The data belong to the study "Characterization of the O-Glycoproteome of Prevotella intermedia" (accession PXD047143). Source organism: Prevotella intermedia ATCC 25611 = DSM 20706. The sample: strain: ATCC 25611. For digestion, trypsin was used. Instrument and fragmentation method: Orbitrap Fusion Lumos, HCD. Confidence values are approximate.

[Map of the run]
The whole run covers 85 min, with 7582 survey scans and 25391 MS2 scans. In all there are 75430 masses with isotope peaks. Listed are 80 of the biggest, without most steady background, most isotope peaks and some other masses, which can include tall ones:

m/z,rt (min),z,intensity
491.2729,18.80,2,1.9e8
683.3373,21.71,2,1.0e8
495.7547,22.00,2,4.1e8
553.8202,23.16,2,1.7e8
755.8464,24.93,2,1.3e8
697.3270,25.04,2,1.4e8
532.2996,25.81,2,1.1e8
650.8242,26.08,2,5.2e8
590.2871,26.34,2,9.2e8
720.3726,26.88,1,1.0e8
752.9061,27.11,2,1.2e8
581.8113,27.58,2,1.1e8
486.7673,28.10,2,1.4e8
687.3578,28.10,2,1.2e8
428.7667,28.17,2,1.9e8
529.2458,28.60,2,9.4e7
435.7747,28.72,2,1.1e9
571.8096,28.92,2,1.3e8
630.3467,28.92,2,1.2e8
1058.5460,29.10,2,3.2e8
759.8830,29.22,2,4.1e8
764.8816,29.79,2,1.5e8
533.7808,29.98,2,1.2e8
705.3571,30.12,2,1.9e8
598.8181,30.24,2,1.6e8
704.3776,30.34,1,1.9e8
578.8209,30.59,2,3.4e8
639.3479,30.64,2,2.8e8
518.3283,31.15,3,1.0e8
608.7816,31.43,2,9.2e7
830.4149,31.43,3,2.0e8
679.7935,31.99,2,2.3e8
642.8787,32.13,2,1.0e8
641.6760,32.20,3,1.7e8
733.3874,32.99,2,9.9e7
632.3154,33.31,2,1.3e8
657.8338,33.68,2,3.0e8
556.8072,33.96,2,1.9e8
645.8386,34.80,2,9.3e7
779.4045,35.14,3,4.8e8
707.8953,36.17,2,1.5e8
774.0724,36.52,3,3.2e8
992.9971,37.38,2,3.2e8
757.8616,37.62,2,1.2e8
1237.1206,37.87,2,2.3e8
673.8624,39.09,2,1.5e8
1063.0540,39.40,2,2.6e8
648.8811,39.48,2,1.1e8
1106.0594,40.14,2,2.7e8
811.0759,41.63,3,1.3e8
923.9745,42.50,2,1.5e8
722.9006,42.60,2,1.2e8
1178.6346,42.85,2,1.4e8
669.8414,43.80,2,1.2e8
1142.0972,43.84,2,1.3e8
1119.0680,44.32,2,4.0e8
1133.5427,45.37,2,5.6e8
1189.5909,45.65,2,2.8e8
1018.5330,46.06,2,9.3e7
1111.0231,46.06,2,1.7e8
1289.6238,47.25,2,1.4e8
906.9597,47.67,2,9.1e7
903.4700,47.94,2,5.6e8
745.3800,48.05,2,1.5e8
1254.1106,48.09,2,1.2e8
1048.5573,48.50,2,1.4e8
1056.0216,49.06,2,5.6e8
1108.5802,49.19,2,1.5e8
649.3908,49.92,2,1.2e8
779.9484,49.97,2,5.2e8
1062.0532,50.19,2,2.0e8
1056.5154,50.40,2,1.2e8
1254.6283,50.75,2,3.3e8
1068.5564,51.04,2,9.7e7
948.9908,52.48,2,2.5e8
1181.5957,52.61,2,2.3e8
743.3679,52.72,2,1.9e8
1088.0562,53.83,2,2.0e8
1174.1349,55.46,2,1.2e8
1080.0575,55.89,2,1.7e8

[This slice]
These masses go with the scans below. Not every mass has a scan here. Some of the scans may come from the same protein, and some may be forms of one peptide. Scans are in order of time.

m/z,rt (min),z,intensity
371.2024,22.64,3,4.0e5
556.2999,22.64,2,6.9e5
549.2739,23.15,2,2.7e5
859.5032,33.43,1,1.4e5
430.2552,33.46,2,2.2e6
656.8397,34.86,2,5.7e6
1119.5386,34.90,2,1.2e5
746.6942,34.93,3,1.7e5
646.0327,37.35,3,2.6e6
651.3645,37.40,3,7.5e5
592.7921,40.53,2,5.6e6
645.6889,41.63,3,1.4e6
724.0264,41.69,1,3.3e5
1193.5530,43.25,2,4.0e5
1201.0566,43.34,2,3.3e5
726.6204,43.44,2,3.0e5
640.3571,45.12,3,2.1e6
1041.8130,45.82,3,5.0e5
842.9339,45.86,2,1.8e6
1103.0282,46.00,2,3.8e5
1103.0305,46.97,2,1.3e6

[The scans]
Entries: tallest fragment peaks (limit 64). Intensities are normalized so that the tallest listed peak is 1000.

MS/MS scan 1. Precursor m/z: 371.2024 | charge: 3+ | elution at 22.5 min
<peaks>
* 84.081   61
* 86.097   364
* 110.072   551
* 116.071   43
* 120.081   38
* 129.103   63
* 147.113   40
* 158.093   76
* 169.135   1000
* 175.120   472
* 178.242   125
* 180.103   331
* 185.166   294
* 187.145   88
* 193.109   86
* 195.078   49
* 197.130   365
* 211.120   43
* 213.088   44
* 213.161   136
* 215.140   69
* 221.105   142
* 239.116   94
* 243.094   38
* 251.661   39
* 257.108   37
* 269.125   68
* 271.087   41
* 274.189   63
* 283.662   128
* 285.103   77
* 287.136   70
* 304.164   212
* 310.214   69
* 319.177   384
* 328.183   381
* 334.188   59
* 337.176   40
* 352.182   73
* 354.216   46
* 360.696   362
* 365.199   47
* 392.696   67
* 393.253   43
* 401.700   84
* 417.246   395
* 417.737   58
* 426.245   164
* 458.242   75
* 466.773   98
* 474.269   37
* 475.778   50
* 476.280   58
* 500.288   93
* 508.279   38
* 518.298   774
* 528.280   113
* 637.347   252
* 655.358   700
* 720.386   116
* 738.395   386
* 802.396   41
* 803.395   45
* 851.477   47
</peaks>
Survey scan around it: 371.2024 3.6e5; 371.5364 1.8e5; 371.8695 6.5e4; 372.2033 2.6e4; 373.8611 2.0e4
Interpreted peaks:
86.097 → imm L/I
110.072 → imm H
158.093 → y1-NH3
169.135 → a2
175.120 → y1
185.166 → int. VL-CO
187.145 → int. TI-CO
197.130 → b2
211.120 → int. HT-CO
213.161 → int. VL
215.140 → int. TI
221.105 → int. HT-H2O
239.116 → int. HT
257.108 → int. M[Oxidation]H-CO
285.103 → int. M[Oxidation]H
287.136 → y2-NH3
304.164 → y2
310.214 → b3
319.177 → y5-H2O++
328.183 → y5++
365.199 → parent-H2O+++
392.696 → y6-H2O++
393.253 → b4-CH4SO
401.700 → y6++
417.246 → y3
426.245 → y7-CH4SO++
458.242 → y7++
500.288 → y4-H2O
518.298 → y4
637.347 → y5-H2O
655.358 → y5
738.395 → y6-CH4SO
802.396 → y6
851.477 → y7-CH4SO
Ranked matches:
1. PVLM[Oxidation]HTIER | very high
Protein: 2-C-methyl-D-erythritol 4-phosphate cytidylyltransferase (PI172_0493, A0AAD1BHL6)

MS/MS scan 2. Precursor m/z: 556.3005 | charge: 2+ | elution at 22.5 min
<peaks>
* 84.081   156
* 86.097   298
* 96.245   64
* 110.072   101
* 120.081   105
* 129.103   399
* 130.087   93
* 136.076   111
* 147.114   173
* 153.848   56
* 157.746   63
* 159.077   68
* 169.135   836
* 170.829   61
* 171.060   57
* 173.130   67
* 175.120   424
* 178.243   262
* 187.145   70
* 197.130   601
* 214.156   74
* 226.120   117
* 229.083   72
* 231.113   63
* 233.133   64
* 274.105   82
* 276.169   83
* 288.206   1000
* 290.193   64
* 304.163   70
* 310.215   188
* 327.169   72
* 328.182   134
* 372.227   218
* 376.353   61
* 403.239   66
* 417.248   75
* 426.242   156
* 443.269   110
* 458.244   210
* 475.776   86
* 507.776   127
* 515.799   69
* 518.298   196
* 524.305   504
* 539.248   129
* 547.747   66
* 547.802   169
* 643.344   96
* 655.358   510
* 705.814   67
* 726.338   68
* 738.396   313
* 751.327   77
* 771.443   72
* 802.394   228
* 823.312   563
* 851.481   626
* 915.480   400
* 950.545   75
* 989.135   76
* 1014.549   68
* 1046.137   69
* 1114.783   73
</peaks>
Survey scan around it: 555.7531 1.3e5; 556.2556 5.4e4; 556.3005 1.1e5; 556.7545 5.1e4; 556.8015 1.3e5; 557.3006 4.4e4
The same neutral mass as scan 1, at another charge and at about the same time. Shared peaks include that scan's y1, y2, y3, y4, y5, y5++, y6 and y7++.
Interpreted peaks:
86.097 → imm L/I
110.072 → imm H
169.135 → a2
175.120 → y1
197.130 → b2
304.163 → y2
310.215 → b3
328.182 → y5++
417.248 → y3
426.242 → y7-CH4SO++
458.244 → y7++
475.776 → y8-CH4SO++
507.776 → y8++
518.298 → y4
524.305 → parent-CH4SO++
655.358 → y5
738.396 → y6-CH4SO
802.394 → y6
851.481 → y7-CH4SO
915.480 → y7
950.545 → y8-CH4SO
1014.549 → y8
Ranked matches:
1. PVLM[Oxidation]HTIER | very high
Protein: 2-C-methyl-D-erythritol 4-phosphate cytidylyltransferase (PI172_0493, A0AAD1BHL6)

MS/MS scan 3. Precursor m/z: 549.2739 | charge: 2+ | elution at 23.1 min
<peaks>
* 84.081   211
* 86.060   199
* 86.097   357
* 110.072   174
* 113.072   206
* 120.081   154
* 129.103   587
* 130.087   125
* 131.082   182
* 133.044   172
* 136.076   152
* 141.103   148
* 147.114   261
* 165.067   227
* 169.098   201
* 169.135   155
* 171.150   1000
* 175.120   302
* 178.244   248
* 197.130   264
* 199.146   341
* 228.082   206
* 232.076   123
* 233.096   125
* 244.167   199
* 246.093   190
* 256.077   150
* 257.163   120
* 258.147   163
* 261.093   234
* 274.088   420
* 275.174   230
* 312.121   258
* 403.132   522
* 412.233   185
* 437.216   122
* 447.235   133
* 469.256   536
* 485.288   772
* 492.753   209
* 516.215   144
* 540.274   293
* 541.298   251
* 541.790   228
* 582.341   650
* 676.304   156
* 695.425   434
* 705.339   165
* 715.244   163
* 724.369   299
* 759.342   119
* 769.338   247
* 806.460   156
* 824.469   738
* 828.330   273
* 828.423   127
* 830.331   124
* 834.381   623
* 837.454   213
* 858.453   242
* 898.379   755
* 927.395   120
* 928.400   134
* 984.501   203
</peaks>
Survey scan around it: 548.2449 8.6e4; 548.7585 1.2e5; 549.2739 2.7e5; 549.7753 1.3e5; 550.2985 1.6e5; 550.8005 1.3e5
Interpreted peaks:
84.081 → imm K-NH3
86.060 → a1
86.097 → imm L/I
110.072 → imm H
129.103 → y1-H2O
130.087 → y1-NH3
133.044 → imm C(cam)
147.114 → y1
246.093 → a2
256.077 → b2-H2O
257.163 → y2-H2O
258.147 → y2-NH3
274.088 → b2
275.174 → y2
403.132 → b3
412.233 → y3
469.256 → y4
492.753 → y8++
516.215 → b4
540.274 → parent-H2O++
582.341 → y5
695.425 → y6
806.460 → y7-H2O
824.469 → y7
984.501 → y8
Ranked matches:
1. [Acetyl]-AC[Carbamidomethyl]EILGHQK | high
Protein: Aspartate ammonia-lyase (aspA, A0A2M8TWL4)

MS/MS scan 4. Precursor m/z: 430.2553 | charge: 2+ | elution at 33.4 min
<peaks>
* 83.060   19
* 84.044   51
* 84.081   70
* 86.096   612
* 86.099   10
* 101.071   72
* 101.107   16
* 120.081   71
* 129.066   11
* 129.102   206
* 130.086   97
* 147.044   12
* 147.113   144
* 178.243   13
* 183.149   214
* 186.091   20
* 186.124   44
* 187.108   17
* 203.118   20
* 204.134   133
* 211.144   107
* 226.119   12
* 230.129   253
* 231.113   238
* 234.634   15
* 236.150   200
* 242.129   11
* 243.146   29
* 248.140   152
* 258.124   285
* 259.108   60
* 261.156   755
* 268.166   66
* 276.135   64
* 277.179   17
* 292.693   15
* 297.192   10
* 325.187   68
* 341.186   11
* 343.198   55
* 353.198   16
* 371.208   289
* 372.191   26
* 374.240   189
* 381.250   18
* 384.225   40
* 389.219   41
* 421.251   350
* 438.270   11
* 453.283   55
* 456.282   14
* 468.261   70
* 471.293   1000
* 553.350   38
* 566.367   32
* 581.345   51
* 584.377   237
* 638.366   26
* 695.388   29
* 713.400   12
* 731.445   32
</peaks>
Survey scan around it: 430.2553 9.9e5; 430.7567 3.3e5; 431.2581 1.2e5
Interpreted peaks:
84.044 → imm Q-NH3
84.081 → imm K-NH3
86.096 → imm L/I
101.071 → a1
101.107 → imm K
120.081 → imm F
129.102 → y1-H2O
130.086 → y1-NH3
147.113 → y1
183.149 → int. LP-CO
186.124 → y2-H2O
187.108 → y2-NH3
204.134 → y2
211.144 → int. LP
236.150 → y5++
243.146 → y3-H2O
248.140 → a2
258.124 → b2-H2O
259.108 → b2-NH3
261.156 → y3
268.166 → int. PIG
276.135 → b2
292.693 → y6++
325.187 → int. PIGG
371.208 → b3-H2O
372.191 → b3-NH3
374.240 → y4
381.250 → int. LPIG
389.219 → b3
421.251 → parent-H2O++
468.261 → b4-H2O
471.293 → y5
581.345 → b5-H2O
584.377 → y6
638.366 → b6-H2O
695.388 → b7-H2O
713.400 → b7
731.445 → y7
Ranked matches:
1. QFLPIGGK | very high
Protein: 2-C-methyl-D-erythritol 4-phosphate cytidylyltransferase (PI172_0493, A0AAD1BHL6)

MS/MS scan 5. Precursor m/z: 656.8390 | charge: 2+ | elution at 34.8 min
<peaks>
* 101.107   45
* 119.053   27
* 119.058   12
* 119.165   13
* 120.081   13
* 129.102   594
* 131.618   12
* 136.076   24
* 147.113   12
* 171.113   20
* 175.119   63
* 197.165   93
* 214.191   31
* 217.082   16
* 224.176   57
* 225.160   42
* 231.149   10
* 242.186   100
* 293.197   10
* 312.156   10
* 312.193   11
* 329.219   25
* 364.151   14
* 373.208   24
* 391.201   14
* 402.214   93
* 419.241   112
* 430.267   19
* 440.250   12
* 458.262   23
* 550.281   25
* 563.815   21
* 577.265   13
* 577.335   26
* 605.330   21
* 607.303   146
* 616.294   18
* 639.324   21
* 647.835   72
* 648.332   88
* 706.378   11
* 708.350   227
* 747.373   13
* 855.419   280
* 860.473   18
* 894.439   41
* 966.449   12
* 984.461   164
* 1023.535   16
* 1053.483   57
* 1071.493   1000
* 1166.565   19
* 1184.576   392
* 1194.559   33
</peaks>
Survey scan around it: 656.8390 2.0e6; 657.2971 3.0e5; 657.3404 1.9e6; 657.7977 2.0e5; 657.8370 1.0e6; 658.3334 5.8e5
Interpreted peaks:
101.107 → a1
120.081 → imm F
175.119 → y1
214.191 → a2
217.082 → int. SE
224.176 → b2-H2O
225.160 → b2-NH3
242.186 → b2
312.193 → b3-NH3
329.219 → b3
364.151 → int. SEF
402.214 → y3-NH3
419.241 → y3
430.267 → a4
440.250 → b4-H2O
458.262 → b4
550.281 → y4
577.335 → a5
605.330 → b5
607.303 → y5
647.835 → parent-H2O++
648.332 → parent-NH3++
706.378 → b6
708.350 → y6
855.419 → y7
894.439 → b8
966.449 → y8-H2O
984.461 → y8
1053.483 → y9-H2O
1071.493 → y9
1166.565 → y10-H2O
1184.576 → y10
Ranked matches:
1. KLSEFTGMPFR | very high
Protein: Aspartate ammonia-lyase (aspA, A0A2M8TWL4)

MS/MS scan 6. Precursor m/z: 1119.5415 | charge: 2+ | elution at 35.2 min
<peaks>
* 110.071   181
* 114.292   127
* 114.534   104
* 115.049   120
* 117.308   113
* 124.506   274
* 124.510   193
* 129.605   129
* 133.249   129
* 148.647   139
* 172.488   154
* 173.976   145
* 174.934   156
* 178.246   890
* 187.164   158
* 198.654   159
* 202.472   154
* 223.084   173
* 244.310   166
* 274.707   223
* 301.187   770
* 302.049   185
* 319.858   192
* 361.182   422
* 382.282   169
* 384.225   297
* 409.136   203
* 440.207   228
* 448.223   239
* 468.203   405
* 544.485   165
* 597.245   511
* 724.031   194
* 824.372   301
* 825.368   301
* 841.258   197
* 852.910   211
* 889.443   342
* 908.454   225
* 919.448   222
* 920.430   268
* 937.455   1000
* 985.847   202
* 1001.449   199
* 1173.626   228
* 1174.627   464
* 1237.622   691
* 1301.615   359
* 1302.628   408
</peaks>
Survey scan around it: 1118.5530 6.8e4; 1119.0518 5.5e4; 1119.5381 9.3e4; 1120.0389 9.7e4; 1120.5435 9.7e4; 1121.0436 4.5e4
Interpreted peaks:
110.071 → imm H
301.187 → y3
384.225 → y4-CH4SO
440.207 → a4
448.223 → y4
468.203 → b4
597.245 → b5
824.372 → b7
825.368 → b7 iso1
889.443 → y9
919.448 → b8-H2O
920.430 → b8-NH3
937.455 → b8
1237.622 → y13-CH4SO
1301.615 → y13
1302.628 → y13 iso1
Ranked matches:
1. C[Carbamidomethyl]GLHEINLPPM[Oxidation]APGSSIM[Oxidation]PGK | high
Protein: Aspartate ammonia-lyase (aspA, A0A2M8TWL4)

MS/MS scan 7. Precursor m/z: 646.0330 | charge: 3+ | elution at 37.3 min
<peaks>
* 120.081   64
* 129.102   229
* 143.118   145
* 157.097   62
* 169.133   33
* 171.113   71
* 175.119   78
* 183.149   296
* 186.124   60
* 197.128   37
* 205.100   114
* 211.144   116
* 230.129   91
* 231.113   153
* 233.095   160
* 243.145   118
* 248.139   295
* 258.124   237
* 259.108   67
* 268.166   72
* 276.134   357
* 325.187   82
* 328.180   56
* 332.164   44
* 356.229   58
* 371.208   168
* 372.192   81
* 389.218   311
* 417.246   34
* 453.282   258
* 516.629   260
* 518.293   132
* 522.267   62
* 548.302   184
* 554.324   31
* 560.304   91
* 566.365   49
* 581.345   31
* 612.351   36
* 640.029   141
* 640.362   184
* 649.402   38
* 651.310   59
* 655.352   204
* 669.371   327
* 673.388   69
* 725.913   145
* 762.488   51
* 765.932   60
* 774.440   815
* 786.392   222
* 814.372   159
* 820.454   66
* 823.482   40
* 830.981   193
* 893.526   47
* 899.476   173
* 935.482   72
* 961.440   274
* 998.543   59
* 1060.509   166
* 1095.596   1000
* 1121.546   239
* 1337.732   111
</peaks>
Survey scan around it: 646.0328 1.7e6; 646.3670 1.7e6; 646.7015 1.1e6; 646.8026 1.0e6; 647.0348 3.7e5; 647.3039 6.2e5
Against scan 4, this peptide measures about 1076.58 Da heavier. Recurring here: scan 4's b2 and b3. Shifted by that mass, divided by the ion's charge: scan 4's y3 to 1337.732 (y12 here), y5++ to 774.440 (y14++ here), y6++ to 830.981 (y15++ here).
Interpreted peaks:
120.081 → imm F
143.118 → int. IG-CO
169.133 → int. PV-CO
171.113 → int. IG
175.119 → y1
183.149 → int. LP-CO
186.124 → int. GK
197.128 → int. PV
211.144 → int. LP
243.145 → int. GGK
248.139 → a2
258.124 → b2-H2O
259.108 → b2-NH3
268.166 → int. PIG
276.134 → b2
325.187 → int. PIGG
328.180 → y5++
356.229 → int. IGGK
371.208 → b3-H2O
372.192 → b3-NH3
389.218 → b3
417.246 → y3
453.282 → int. PIGGK
516.629 → y14+++
518.293 → y4
548.302 → y9++
554.324 → y15+++
581.345 → b5-H2O
612.351 → y10++
640.029 → parent-H2O+++
640.362 → parent-NH3+++
655.352 → y5
669.371 → y12++
725.913 → y13++
765.932 → y14-NH3++
774.440 → y14++
786.392 → y6
823.482 → b8-H2O
830.981 → y15++
899.476 → y7
998.543 → y8
1095.596 → y9
1337.732 → y12
Ranked matches:
1. QFLPIGGKPVLMHTIER | very high
Protein: 2-C-methyl-D-erythritol 4-phosphate cytidylyltransferase (PI172_0493, A0AAD1BHL6)
Likely interfering peptide: TMVFYESPYR (2+, m/z 646.80): b2 233.095, b3 332.164, y4 522.267, y5 651.310, y6 814.372, y7 961.440, y8 1060.509

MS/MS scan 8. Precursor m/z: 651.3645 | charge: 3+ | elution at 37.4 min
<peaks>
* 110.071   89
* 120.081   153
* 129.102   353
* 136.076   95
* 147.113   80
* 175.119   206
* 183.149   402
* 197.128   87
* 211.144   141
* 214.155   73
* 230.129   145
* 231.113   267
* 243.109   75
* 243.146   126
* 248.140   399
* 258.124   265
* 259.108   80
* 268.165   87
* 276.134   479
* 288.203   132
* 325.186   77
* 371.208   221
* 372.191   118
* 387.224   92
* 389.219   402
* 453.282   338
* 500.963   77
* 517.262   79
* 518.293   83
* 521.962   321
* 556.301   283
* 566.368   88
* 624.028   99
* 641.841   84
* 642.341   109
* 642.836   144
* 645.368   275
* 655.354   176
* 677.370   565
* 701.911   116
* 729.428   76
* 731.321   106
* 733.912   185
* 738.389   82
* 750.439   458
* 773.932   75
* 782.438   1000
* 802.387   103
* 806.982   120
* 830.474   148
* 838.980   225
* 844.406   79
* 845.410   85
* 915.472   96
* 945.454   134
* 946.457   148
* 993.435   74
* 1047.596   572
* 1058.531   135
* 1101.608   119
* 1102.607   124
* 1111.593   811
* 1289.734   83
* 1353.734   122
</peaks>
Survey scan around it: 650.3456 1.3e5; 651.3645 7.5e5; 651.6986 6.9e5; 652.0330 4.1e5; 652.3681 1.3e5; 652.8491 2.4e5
Compared with scan 7, this peptide measures about 15.99 Da heavier. The peaks in common include scan 7's b2, b3, y1, y4 and y5. Shifted by that mass, divided by the ion's charge: scan 7's y6 to 802.387, y7 to 915.472, y9 to 1111.593, y9++ to 556.301, y12 to 1353.734.
Interpreted peaks:
110.071 → imm H
120.081 → imm F
175.119 → y1
183.149 → int. LP-CO
197.128 → int. PV
211.144 → int. LP
243.146 → int. GGK
248.140 → a2
258.124 → b2-H2O
259.108 → b2-NH3
268.165 → int. PIG
276.134 → b2
325.186 → int. PIGG
371.208 → b3-H2O
372.191 → b3-NH3
389.219 → b3
453.282 → int. PIGGK
518.293 → y4
521.962 → y14+++
556.301 → y9++
645.368 → parent-H2O+++
655.354 → y5
677.370 → y12++
701.911 → y13-CH4SO++
733.912 → y13++
738.389 → y6-CH4SO
750.439 → y14-CH4SO++
773.932 → y14-NH3++
782.438 → y14++
802.387 → y6
806.982 → y15-CH4SO++
830.474 → y15-NH3++
838.980 → y15++
915.472 → y7
1047.596 → y9-CH4SO
1111.593 → y9
1289.734 → y12-CH4SO
1353.734 → y12
Ranked matches:
1. QFLPIGGKPVLM[Oxidation]HTIER | very high
Protein: 2-C-methyl-D-erythritol 4-phosphate cytidylyltransferase (PI172_0493, A0AAD1BHL6)

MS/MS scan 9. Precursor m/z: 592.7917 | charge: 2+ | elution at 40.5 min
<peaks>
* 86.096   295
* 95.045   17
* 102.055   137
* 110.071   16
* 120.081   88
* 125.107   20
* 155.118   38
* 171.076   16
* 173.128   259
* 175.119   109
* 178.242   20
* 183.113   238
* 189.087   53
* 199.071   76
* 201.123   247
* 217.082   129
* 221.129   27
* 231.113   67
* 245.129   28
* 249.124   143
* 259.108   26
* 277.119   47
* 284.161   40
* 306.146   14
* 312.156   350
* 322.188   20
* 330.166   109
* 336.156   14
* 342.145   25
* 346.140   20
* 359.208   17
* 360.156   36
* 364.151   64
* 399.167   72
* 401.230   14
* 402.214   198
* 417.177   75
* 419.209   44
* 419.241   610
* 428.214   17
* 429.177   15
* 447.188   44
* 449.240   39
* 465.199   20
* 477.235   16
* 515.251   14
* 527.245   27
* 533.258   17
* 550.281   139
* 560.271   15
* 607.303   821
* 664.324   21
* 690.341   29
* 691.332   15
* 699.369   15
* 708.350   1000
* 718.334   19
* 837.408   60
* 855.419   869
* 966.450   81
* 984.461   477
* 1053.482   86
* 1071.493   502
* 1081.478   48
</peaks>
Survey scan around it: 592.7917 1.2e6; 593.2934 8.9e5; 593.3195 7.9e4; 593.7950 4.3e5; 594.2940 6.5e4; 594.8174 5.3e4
Against scan 5, the neutral mass is about 128.09 Da lighter. Shared peaks include scan 5's y1, y3, y4, y5, y6, y7, y8 and y9. Moved by the same mass: that scan's b3 to 201.123 (b2 here), b4 to 330.166 (b3 here), b5 to 477.235 (b4 here).
Interpreted peaks:
86.096 → imm L/I
102.055 → imm E
120.081 → imm F
173.128 → a2
175.119 → y1
183.113 → b2-H2O
189.087 → int. SE-CO
199.071 → int. SE-H2O
201.123 → b2
217.082 → int. SE
221.129 → int. FT-CO
231.113 → int. FT-H2O
245.129 → int. PF
249.124 → int. FT
259.108 → int. EF-H2O
277.119 → int. EF
306.146 → int. FTG
312.156 → b3-H2O
322.188 → y2
330.166 → b3
346.140 → int. SEF-H2O
364.151 → int. SEF
401.230 → y3-H2O
402.214 → y3-NH3
419.209 → y7-H2O++
419.241 → y3
428.214 → y7++
449.240 → a4
465.199 → int. SEFT
477.235 → b4
527.245 → y9-H2O++
533.258 → y4-NH3
550.281 → y4
560.271 → b5-H2O
607.303 → y5
690.341 → y6-H2O
708.350 → y6
837.408 → y7-H2O
855.419 → y7
966.450 → y8-H2O
984.461 → y8
1053.482 → y9-H2O
1071.493 → y9
Ranked matches:
1. LSEFTGMPFR | very high
Protein: Aspartate ammonia-lyase (aspA, A0A2M8TWL4)

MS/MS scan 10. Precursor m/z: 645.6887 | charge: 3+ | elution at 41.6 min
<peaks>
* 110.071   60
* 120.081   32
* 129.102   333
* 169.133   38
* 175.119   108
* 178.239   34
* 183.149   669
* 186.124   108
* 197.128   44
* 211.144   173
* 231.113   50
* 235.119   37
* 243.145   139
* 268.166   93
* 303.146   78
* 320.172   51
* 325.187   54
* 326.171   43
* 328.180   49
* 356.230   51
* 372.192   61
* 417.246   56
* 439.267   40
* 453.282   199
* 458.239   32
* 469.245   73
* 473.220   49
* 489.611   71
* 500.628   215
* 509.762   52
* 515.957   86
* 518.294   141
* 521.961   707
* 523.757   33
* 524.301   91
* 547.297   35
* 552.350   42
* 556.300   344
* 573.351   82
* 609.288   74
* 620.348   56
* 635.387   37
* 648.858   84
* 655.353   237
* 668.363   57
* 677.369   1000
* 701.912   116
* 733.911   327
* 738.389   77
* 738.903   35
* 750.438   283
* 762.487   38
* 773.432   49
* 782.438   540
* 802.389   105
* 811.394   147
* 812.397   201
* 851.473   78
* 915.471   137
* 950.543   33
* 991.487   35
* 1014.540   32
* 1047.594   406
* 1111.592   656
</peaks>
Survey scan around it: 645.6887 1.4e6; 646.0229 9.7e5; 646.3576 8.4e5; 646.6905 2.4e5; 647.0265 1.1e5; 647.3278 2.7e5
Against scan 8, this peptide measures about 17.03 Da lighter. Shared peaks include that scan's y6, y7, y9, y9++, y12++, y13++, y14++ and y14+++. Moved by the same mass: scan 8's b3 to 372.192.
Interpreted peaks:
110.071 → imm H
120.081 → imm F
169.133 → int. PV-CO
175.119 → y1
183.149 → int. LP-CO
186.124 → int. GK
197.128 → int. PV
211.144 → int. LP
231.113 → a2
243.145 → int. GGK
268.166 → int. PIG
325.187 → int. PIGG
328.180 → y5++
356.230 → int. IGGK
372.192 → b3
417.246 → y3
453.282 → int. PIGGK
458.239 → y7++
469.245 → b4
518.294 → y4
521.961 → y14+++
524.301 → y9-CH4SO++
547.297 → y9-H2O++
556.300 → y9++
620.348 → y10++
648.858 → y11++
655.353 → y5
668.363 → y12-H2O++
677.369 → y12++
701.912 → y13-CH4SO++
733.911 → y13++
738.389 → y6-CH4SO
750.438 → y14-CH4SO++
773.432 → y14-H2O++
782.438 → y14++
802.389 → y6
851.473 → y7-CH4SO
915.471 → y7
950.543 → y8-CH4SO
1014.540 → y8
1047.594 → y9-CH4SO
1111.592 → y9
Ranked matches:
1. [Gln->pyro-Glu]-QFLPIGGKPVLM[Oxidation]HTIER | very high
Protein: 2-C-methyl-D-erythritol 4-phosphate cytidylyltransferase (PI172_0493, A0AAD1BHL6)

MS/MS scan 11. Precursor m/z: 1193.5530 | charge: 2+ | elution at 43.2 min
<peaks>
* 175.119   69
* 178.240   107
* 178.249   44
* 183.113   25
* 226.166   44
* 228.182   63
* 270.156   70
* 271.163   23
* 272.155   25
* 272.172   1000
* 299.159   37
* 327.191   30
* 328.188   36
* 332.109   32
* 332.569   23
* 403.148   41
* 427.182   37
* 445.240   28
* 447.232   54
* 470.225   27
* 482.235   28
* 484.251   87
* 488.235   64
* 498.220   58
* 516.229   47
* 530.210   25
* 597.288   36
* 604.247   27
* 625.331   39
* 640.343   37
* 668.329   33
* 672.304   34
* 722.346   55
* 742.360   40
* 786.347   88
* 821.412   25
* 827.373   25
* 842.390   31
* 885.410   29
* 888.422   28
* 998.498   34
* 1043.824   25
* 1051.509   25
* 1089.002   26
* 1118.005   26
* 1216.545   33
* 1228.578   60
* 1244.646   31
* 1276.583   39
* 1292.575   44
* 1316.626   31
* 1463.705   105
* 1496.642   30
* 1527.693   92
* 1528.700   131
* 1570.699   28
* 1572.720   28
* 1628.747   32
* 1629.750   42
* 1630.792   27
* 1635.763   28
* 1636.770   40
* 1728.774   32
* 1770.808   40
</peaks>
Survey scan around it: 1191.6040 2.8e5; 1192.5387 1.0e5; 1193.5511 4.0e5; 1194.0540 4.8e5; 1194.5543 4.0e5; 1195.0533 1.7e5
Interpreted peaks: no assignments
Ranked matches: no peptide assigned

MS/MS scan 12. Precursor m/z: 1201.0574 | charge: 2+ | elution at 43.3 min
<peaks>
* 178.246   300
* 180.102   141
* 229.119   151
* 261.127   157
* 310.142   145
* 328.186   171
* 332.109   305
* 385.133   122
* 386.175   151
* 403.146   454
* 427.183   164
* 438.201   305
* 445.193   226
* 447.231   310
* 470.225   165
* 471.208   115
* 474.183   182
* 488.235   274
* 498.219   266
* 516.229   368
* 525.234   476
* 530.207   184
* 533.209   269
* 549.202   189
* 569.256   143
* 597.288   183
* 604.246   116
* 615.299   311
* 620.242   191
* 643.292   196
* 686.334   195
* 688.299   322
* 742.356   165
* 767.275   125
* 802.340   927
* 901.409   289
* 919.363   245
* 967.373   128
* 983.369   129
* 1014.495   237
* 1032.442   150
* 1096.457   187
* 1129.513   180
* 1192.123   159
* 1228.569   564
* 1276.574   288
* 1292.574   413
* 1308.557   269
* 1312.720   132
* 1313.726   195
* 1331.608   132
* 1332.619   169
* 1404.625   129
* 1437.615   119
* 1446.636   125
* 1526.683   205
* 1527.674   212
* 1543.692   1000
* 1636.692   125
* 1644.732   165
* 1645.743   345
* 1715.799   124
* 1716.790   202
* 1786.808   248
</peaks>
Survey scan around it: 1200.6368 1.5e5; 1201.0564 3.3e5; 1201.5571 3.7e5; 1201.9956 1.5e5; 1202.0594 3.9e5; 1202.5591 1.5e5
Interpreted peaks:
229.119 → int. DL
310.142 → y2
328.186 → int. DLV
332.109 → int. SED
385.133 → b4-H2O
403.146 → b4
438.201 → y4
445.193 → int. SEDL
488.235 → a5
498.219 → b5-H2O
516.229 → b5
525.234 → y5
530.207 → int. PDTTD
597.288 → b6-H2O
615.299 → b6
643.292 → int. PDTTDL
686.334 → b7
688.299 → y6
802.340 → y7
901.409 → y8
1014.495 → y9
1129.513 → y10
1331.608 → y12
1332.619 → y12 iso1
1446.636 → y13
1526.683 → y14-NH3
1543.692 → y14
1644.732 → y15
1715.799 → y16
1716.790 → y16 iso1
1786.808 → y17
Ranked matches:
1. ASEDLVAATPDTTDLVNYSGAM[Dioxidation]K | high
Protein: Aspartate ammonia-lyase (aspA, A0A2M8TWL4)

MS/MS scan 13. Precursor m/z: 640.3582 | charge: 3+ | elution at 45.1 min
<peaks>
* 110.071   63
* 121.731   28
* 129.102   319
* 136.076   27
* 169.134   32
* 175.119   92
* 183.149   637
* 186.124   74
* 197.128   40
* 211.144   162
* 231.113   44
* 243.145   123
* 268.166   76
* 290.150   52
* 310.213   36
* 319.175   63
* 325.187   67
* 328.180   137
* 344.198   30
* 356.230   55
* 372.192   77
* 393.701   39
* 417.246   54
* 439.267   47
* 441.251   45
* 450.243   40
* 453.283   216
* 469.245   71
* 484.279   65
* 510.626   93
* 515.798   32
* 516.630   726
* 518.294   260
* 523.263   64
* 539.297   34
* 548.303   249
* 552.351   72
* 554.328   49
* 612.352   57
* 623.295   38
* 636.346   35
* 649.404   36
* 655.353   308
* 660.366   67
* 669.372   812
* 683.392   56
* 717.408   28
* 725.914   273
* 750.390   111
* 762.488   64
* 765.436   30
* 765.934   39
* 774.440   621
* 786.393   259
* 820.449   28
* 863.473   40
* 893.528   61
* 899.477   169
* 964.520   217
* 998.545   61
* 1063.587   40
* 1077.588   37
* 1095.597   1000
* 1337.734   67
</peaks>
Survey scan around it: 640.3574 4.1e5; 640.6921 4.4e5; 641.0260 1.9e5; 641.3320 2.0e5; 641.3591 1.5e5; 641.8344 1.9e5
Relative to scan 10, the neutral mass is about 15.99 Da lighter. The peaks in common include that scan's b3, b4, y1, y3, y4, y5 and y5++. Shifted by that mass, divided by the ion's charge: that scan's y6 to 786.393, y7 to 899.477, y7++ to 450.243, y8 to 998.545, y9 to 1095.597.
Interpreted peaks:
110.071 → imm H
169.134 → int. PV-CO
175.119 → y1
183.149 → int. LP-CO
186.124 → int. GK
197.128 → int. PV
211.144 → int. LP
231.113 → a2
243.145 → int. GGK
268.166 → int. PIG
310.213 → int. PVL
319.175 → y5-H2O++
325.187 → int. PIGG
328.180 → y5++
344.198 → a3
356.230 → int. IGGK
372.192 → b3
393.701 → y6++
417.246 → y3
441.251 → a4
450.243 → y7++
453.283 → int. PIGGK
469.245 → b4
516.630 → y14+++
518.294 → y4
539.297 → y9-H2O++
548.303 → y9++
554.328 → y15+++
612.352 → y10++
655.353 → y5
660.366 → y12-H2O++
669.372 → y12++
725.914 → y13++
765.436 → y14-H2O++
765.934 → y14-NH3++
774.440 → y14++
786.393 → y6
899.477 → y7
998.545 → y8
1077.588 → y9-H2O
1095.597 → y9
1337.734 → y12
Ranked matches:
1. [Gln->pyro-Glu]-QFLPIGGKPVLMHTIER | very high
Protein: 2-C-methyl-D-erythritol 4-phosphate cytidylyltransferase (PI172_0493, A0AAD1BHL6)

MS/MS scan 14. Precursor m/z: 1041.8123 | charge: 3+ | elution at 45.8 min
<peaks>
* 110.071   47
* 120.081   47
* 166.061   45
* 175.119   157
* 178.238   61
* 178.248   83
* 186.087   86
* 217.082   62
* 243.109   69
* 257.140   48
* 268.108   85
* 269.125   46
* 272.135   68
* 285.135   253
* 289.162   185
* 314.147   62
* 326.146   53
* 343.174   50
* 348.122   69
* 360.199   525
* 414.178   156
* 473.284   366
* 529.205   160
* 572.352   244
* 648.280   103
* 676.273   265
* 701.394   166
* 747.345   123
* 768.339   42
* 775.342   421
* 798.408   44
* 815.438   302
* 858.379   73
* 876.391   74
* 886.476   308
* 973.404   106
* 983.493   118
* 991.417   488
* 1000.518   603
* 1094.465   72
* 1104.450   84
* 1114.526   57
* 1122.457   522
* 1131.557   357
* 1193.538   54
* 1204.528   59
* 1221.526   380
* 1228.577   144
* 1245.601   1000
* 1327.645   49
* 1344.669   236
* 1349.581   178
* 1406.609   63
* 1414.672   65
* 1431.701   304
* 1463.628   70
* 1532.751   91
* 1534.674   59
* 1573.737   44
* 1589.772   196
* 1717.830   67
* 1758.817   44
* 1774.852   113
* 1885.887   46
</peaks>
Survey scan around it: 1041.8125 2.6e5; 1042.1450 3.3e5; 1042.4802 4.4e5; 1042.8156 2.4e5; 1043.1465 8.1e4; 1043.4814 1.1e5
Interpreted peaks:
110.071 → imm H
120.081 → imm F
175.119 → y1
186.087 → int. QG
217.082 → int. TD
243.109 → int. QGG
257.140 → a2
272.135 → y2-NH3
285.135 → b2
289.162 → y2
314.147 → int. QGGA
343.174 → y3-NH3
348.122 → int. TDM
360.199 → y3
414.178 → b3
473.284 → y4
529.205 → b4
572.352 → y5
648.280 → a5
676.273 → b5
701.394 → y6
747.345 → a6
775.342 → b6
798.408 → y7-NH3
815.438 → y7
858.379 → b7-H2O
876.391 → b7
886.476 → y8
973.404 → b8-H2O
983.493 → y9-NH3
991.417 → b8
1000.518 → y9
1094.465 → a9
1104.450 → b9-H2O
1114.526 → y10-NH3
1122.457 → b9
1131.557 → y10
1193.538 → a10
1221.526 → b10
1228.577 → y11-NH3
1245.601 → y11
1327.645 → y12-NH3
1344.669 → y12
1349.581 → b11
1406.609 → b12
1414.672 → y13-NH3
1431.701 → y13
1463.628 → b13
1532.751 → y14
1534.674 → b14
1589.772 → y15
1717.830 → y17
1774.852 → y18
1885.887 → y19-NH3
Ranked matches:
1. FHEDFVTDMVQGGAGTSVNMNANEVIANR | very high
Protein: Aspartate ammonia-lyase (aspA, A0A2M8TWL4)

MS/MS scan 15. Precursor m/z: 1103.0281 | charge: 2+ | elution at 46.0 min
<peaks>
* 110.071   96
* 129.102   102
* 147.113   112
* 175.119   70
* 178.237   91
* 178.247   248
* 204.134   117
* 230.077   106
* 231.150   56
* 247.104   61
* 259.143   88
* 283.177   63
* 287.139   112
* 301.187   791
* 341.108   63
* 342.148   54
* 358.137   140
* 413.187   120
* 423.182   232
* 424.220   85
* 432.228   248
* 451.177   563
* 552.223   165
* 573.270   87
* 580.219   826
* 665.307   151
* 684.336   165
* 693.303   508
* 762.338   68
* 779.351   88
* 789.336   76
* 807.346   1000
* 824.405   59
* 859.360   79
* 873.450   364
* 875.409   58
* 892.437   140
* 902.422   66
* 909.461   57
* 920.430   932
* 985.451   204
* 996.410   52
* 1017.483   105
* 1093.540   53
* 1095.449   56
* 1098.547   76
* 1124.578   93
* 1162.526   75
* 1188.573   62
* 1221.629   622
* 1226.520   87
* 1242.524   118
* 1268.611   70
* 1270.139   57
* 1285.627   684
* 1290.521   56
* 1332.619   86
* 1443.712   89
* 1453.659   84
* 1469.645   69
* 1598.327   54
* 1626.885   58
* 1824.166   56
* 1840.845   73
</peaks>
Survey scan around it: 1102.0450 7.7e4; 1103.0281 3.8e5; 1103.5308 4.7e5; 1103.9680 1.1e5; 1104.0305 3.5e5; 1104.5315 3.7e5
Interpreted peaks:
110.071 → imm H
129.102 → y1-H2O
147.113 → y1
204.134 → y2
283.177 → y3-H2O
301.187 → y3
342.148 → int. PPM[Oxidation]
413.187 → int. PPM[Oxidation]A
423.182 → a4
432.228 → y4
451.177 → b4
552.223 → a5
573.270 → int. PGSSIM
580.219 → b5
665.307 → a6
693.303 → b6
779.351 → a7
789.336 → b7-H2O
807.346 → b7
873.450 → y9
892.437 → a8
902.422 → b8-H2O
920.430 → b8
1017.483 → b9
1124.578 → y12-CH4SO
1188.573 → y12
1221.629 → y13-CH4SO
1268.611 → y13-NH3
1285.627 → y13
1332.619 → b12
1469.645 → b14-NH3
Ranked matches:
1. C[Pyro-carbamidomethyl]GLHEINLPPM[Oxidation]APGSSIMPGK | moderate
Protein: Aspartate ammonia-lyase (aspA, A0A2M8TWL4), if the peptide is right

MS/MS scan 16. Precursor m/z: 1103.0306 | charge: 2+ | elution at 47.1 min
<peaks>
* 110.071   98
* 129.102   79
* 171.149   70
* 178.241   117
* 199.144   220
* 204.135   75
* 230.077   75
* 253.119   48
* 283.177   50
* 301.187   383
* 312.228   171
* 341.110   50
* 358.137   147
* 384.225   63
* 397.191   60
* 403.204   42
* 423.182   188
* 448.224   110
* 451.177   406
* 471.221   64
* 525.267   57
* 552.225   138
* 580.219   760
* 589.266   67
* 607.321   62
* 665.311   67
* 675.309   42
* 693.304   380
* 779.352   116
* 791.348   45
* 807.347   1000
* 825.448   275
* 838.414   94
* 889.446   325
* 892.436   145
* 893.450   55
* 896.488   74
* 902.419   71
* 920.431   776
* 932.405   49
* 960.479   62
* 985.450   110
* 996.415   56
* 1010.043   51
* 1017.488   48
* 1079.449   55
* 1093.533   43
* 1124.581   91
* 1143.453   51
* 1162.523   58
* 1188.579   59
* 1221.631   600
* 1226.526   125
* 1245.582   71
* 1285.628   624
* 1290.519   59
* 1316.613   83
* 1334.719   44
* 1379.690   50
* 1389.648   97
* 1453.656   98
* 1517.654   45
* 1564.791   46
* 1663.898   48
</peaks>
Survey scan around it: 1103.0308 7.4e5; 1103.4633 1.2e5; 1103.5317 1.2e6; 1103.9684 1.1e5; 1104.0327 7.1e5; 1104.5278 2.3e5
Against scan 6, the neutral mass is about 33.02 Da lighter. Shared peaks include that scan's y3, y4 and y9.
Interpreted peaks:
110.071 → imm H
129.102 → y1-H2O
204.135 → y2
283.177 → y3-H2O
301.187 → y3
384.225 → y4-CH4SO
397.191 → int. PPMA
423.182 → a4
448.224 → y4
451.177 → b4
552.225 → a5
580.219 → b5
589.266 → int. PGSSIM[Oxidation]
665.311 → a6
693.304 → b6
779.352 → a7
807.347 → b7
825.448 → y9-CH4SO
889.446 → y9
892.436 → a8
896.488 → y10-CH4SO
902.419 → b8-H2O
920.431 → b8
960.479 → y10
1017.488 → b9
1124.581 → y12-CH4SO
1188.579 → y12
1221.631 → y13-CH4SO
1245.582 → b11
1285.628 → y13
1316.613 → b12
1334.719 → y14-CH4SO
1453.656 → b14-NH3
Ranked matches:
1. C[Pyro-carbamidomethyl]GLHEINLPPMAPGSSIM[Oxidation]PGK | moderate
Protein: Aspartate ammonia-lyase (aspA, A0A2M8TWL4), if the peptide is right

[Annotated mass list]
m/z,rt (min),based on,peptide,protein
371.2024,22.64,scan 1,PVLM[Oxidation]HTIER,2-C-methyl-D-erythritol 4-phosphate cytidylyltransferase (A0AAD1BHL6)
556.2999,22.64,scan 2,PVLM[Oxidation]HTIER,2-C-methyl-D-erythritol 4-phosphate cytidylyltransferase (A0AAD1BHL6)
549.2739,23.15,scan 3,[Acetyl]-AC[Carbamidomethyl]EILGHQK,aspA
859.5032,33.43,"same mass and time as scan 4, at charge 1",QFLPIGGK,2-C-methyl-D-erythritol 4-phosphate cytidylyltransferase (A0AAD1BHL6)
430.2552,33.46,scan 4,QFLPIGGK,2-C-methyl-D-erythritol 4-phosphate cytidylyltransferase (A0AAD1BHL6)
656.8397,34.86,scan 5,KLSEFTGMPFR,aspA
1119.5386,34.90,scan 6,C[Carbamidomethyl]GLHEINLPPM[Oxidation]APGSSIM[Oxidation]PGK,aspA
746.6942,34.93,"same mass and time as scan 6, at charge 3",C[Carbamidomethyl]GLHEINLPPM[Oxidation]APGSSIM[Oxidation]PGK,aspA
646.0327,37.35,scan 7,QFLPIGGKPVLMHTIER,2-C-methyl-D-erythritol 4-phosphate cytidylyltransferase (A0AAD1BHL6)
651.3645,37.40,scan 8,QFLPIGGKPVLM[Oxidation]HTIER,2-C-methyl-D-erythritol 4-phosphate cytidylyltransferase (A0AAD1BHL6)
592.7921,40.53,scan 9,LSEFTGMPFR,aspA
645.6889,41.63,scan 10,[Gln->pyro-Glu]-QFLPIGGKPVLM[Oxidation]HTIER,2-C-methyl-D-erythritol 4-phosphate cytidylyltransferase (A0AAD1BHL6)
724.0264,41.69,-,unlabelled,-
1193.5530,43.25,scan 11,unlabelled,-
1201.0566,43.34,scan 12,ASEDLVAATPDTTDLVNYSGAM[Dioxidation]K,aspA
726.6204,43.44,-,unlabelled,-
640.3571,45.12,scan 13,[Gln->pyro-Glu]-QFLPIGGKPVLMHTIER,2-C-methyl-D-erythritol 4-phosphate cytidylyltransferase (A0AAD1BHL6)
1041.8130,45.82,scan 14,FHEDFVTDMVQGGAGTSVNMNANEVIANR,aspA
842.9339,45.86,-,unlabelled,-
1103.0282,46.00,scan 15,C[Pyro-carbamidomethyl]GLHEINLPPM[Oxidation]APGSSIMPGK (uncertain),"aspA, if the peptide is right"
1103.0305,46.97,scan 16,C[Pyro-carbamidomethyl]GLHEINLPPMAPGSSIM[Oxidation]PGK (uncertain),"aspA, if the peptide is right"

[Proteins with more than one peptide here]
- Scans 1, 2, 4, 7, 8, 10 and 13: 3 peptides of 2-C-methyl-D-erythritol 4-phosphate cytidylyltransferase (PI172_0493, A0AAD1BHL6). These scans cover residues 8-24 of its 210 residues.
- Scans 3, 5, 6, 9, 12 and 14: 6 peptides of Aspartate ammonia-lyase (aspA, A0A2M8TWL4). These scans cover residues 93-130, 256-289 and 311-331 of its 474 residues. Scans 15 and 16 may belong here too.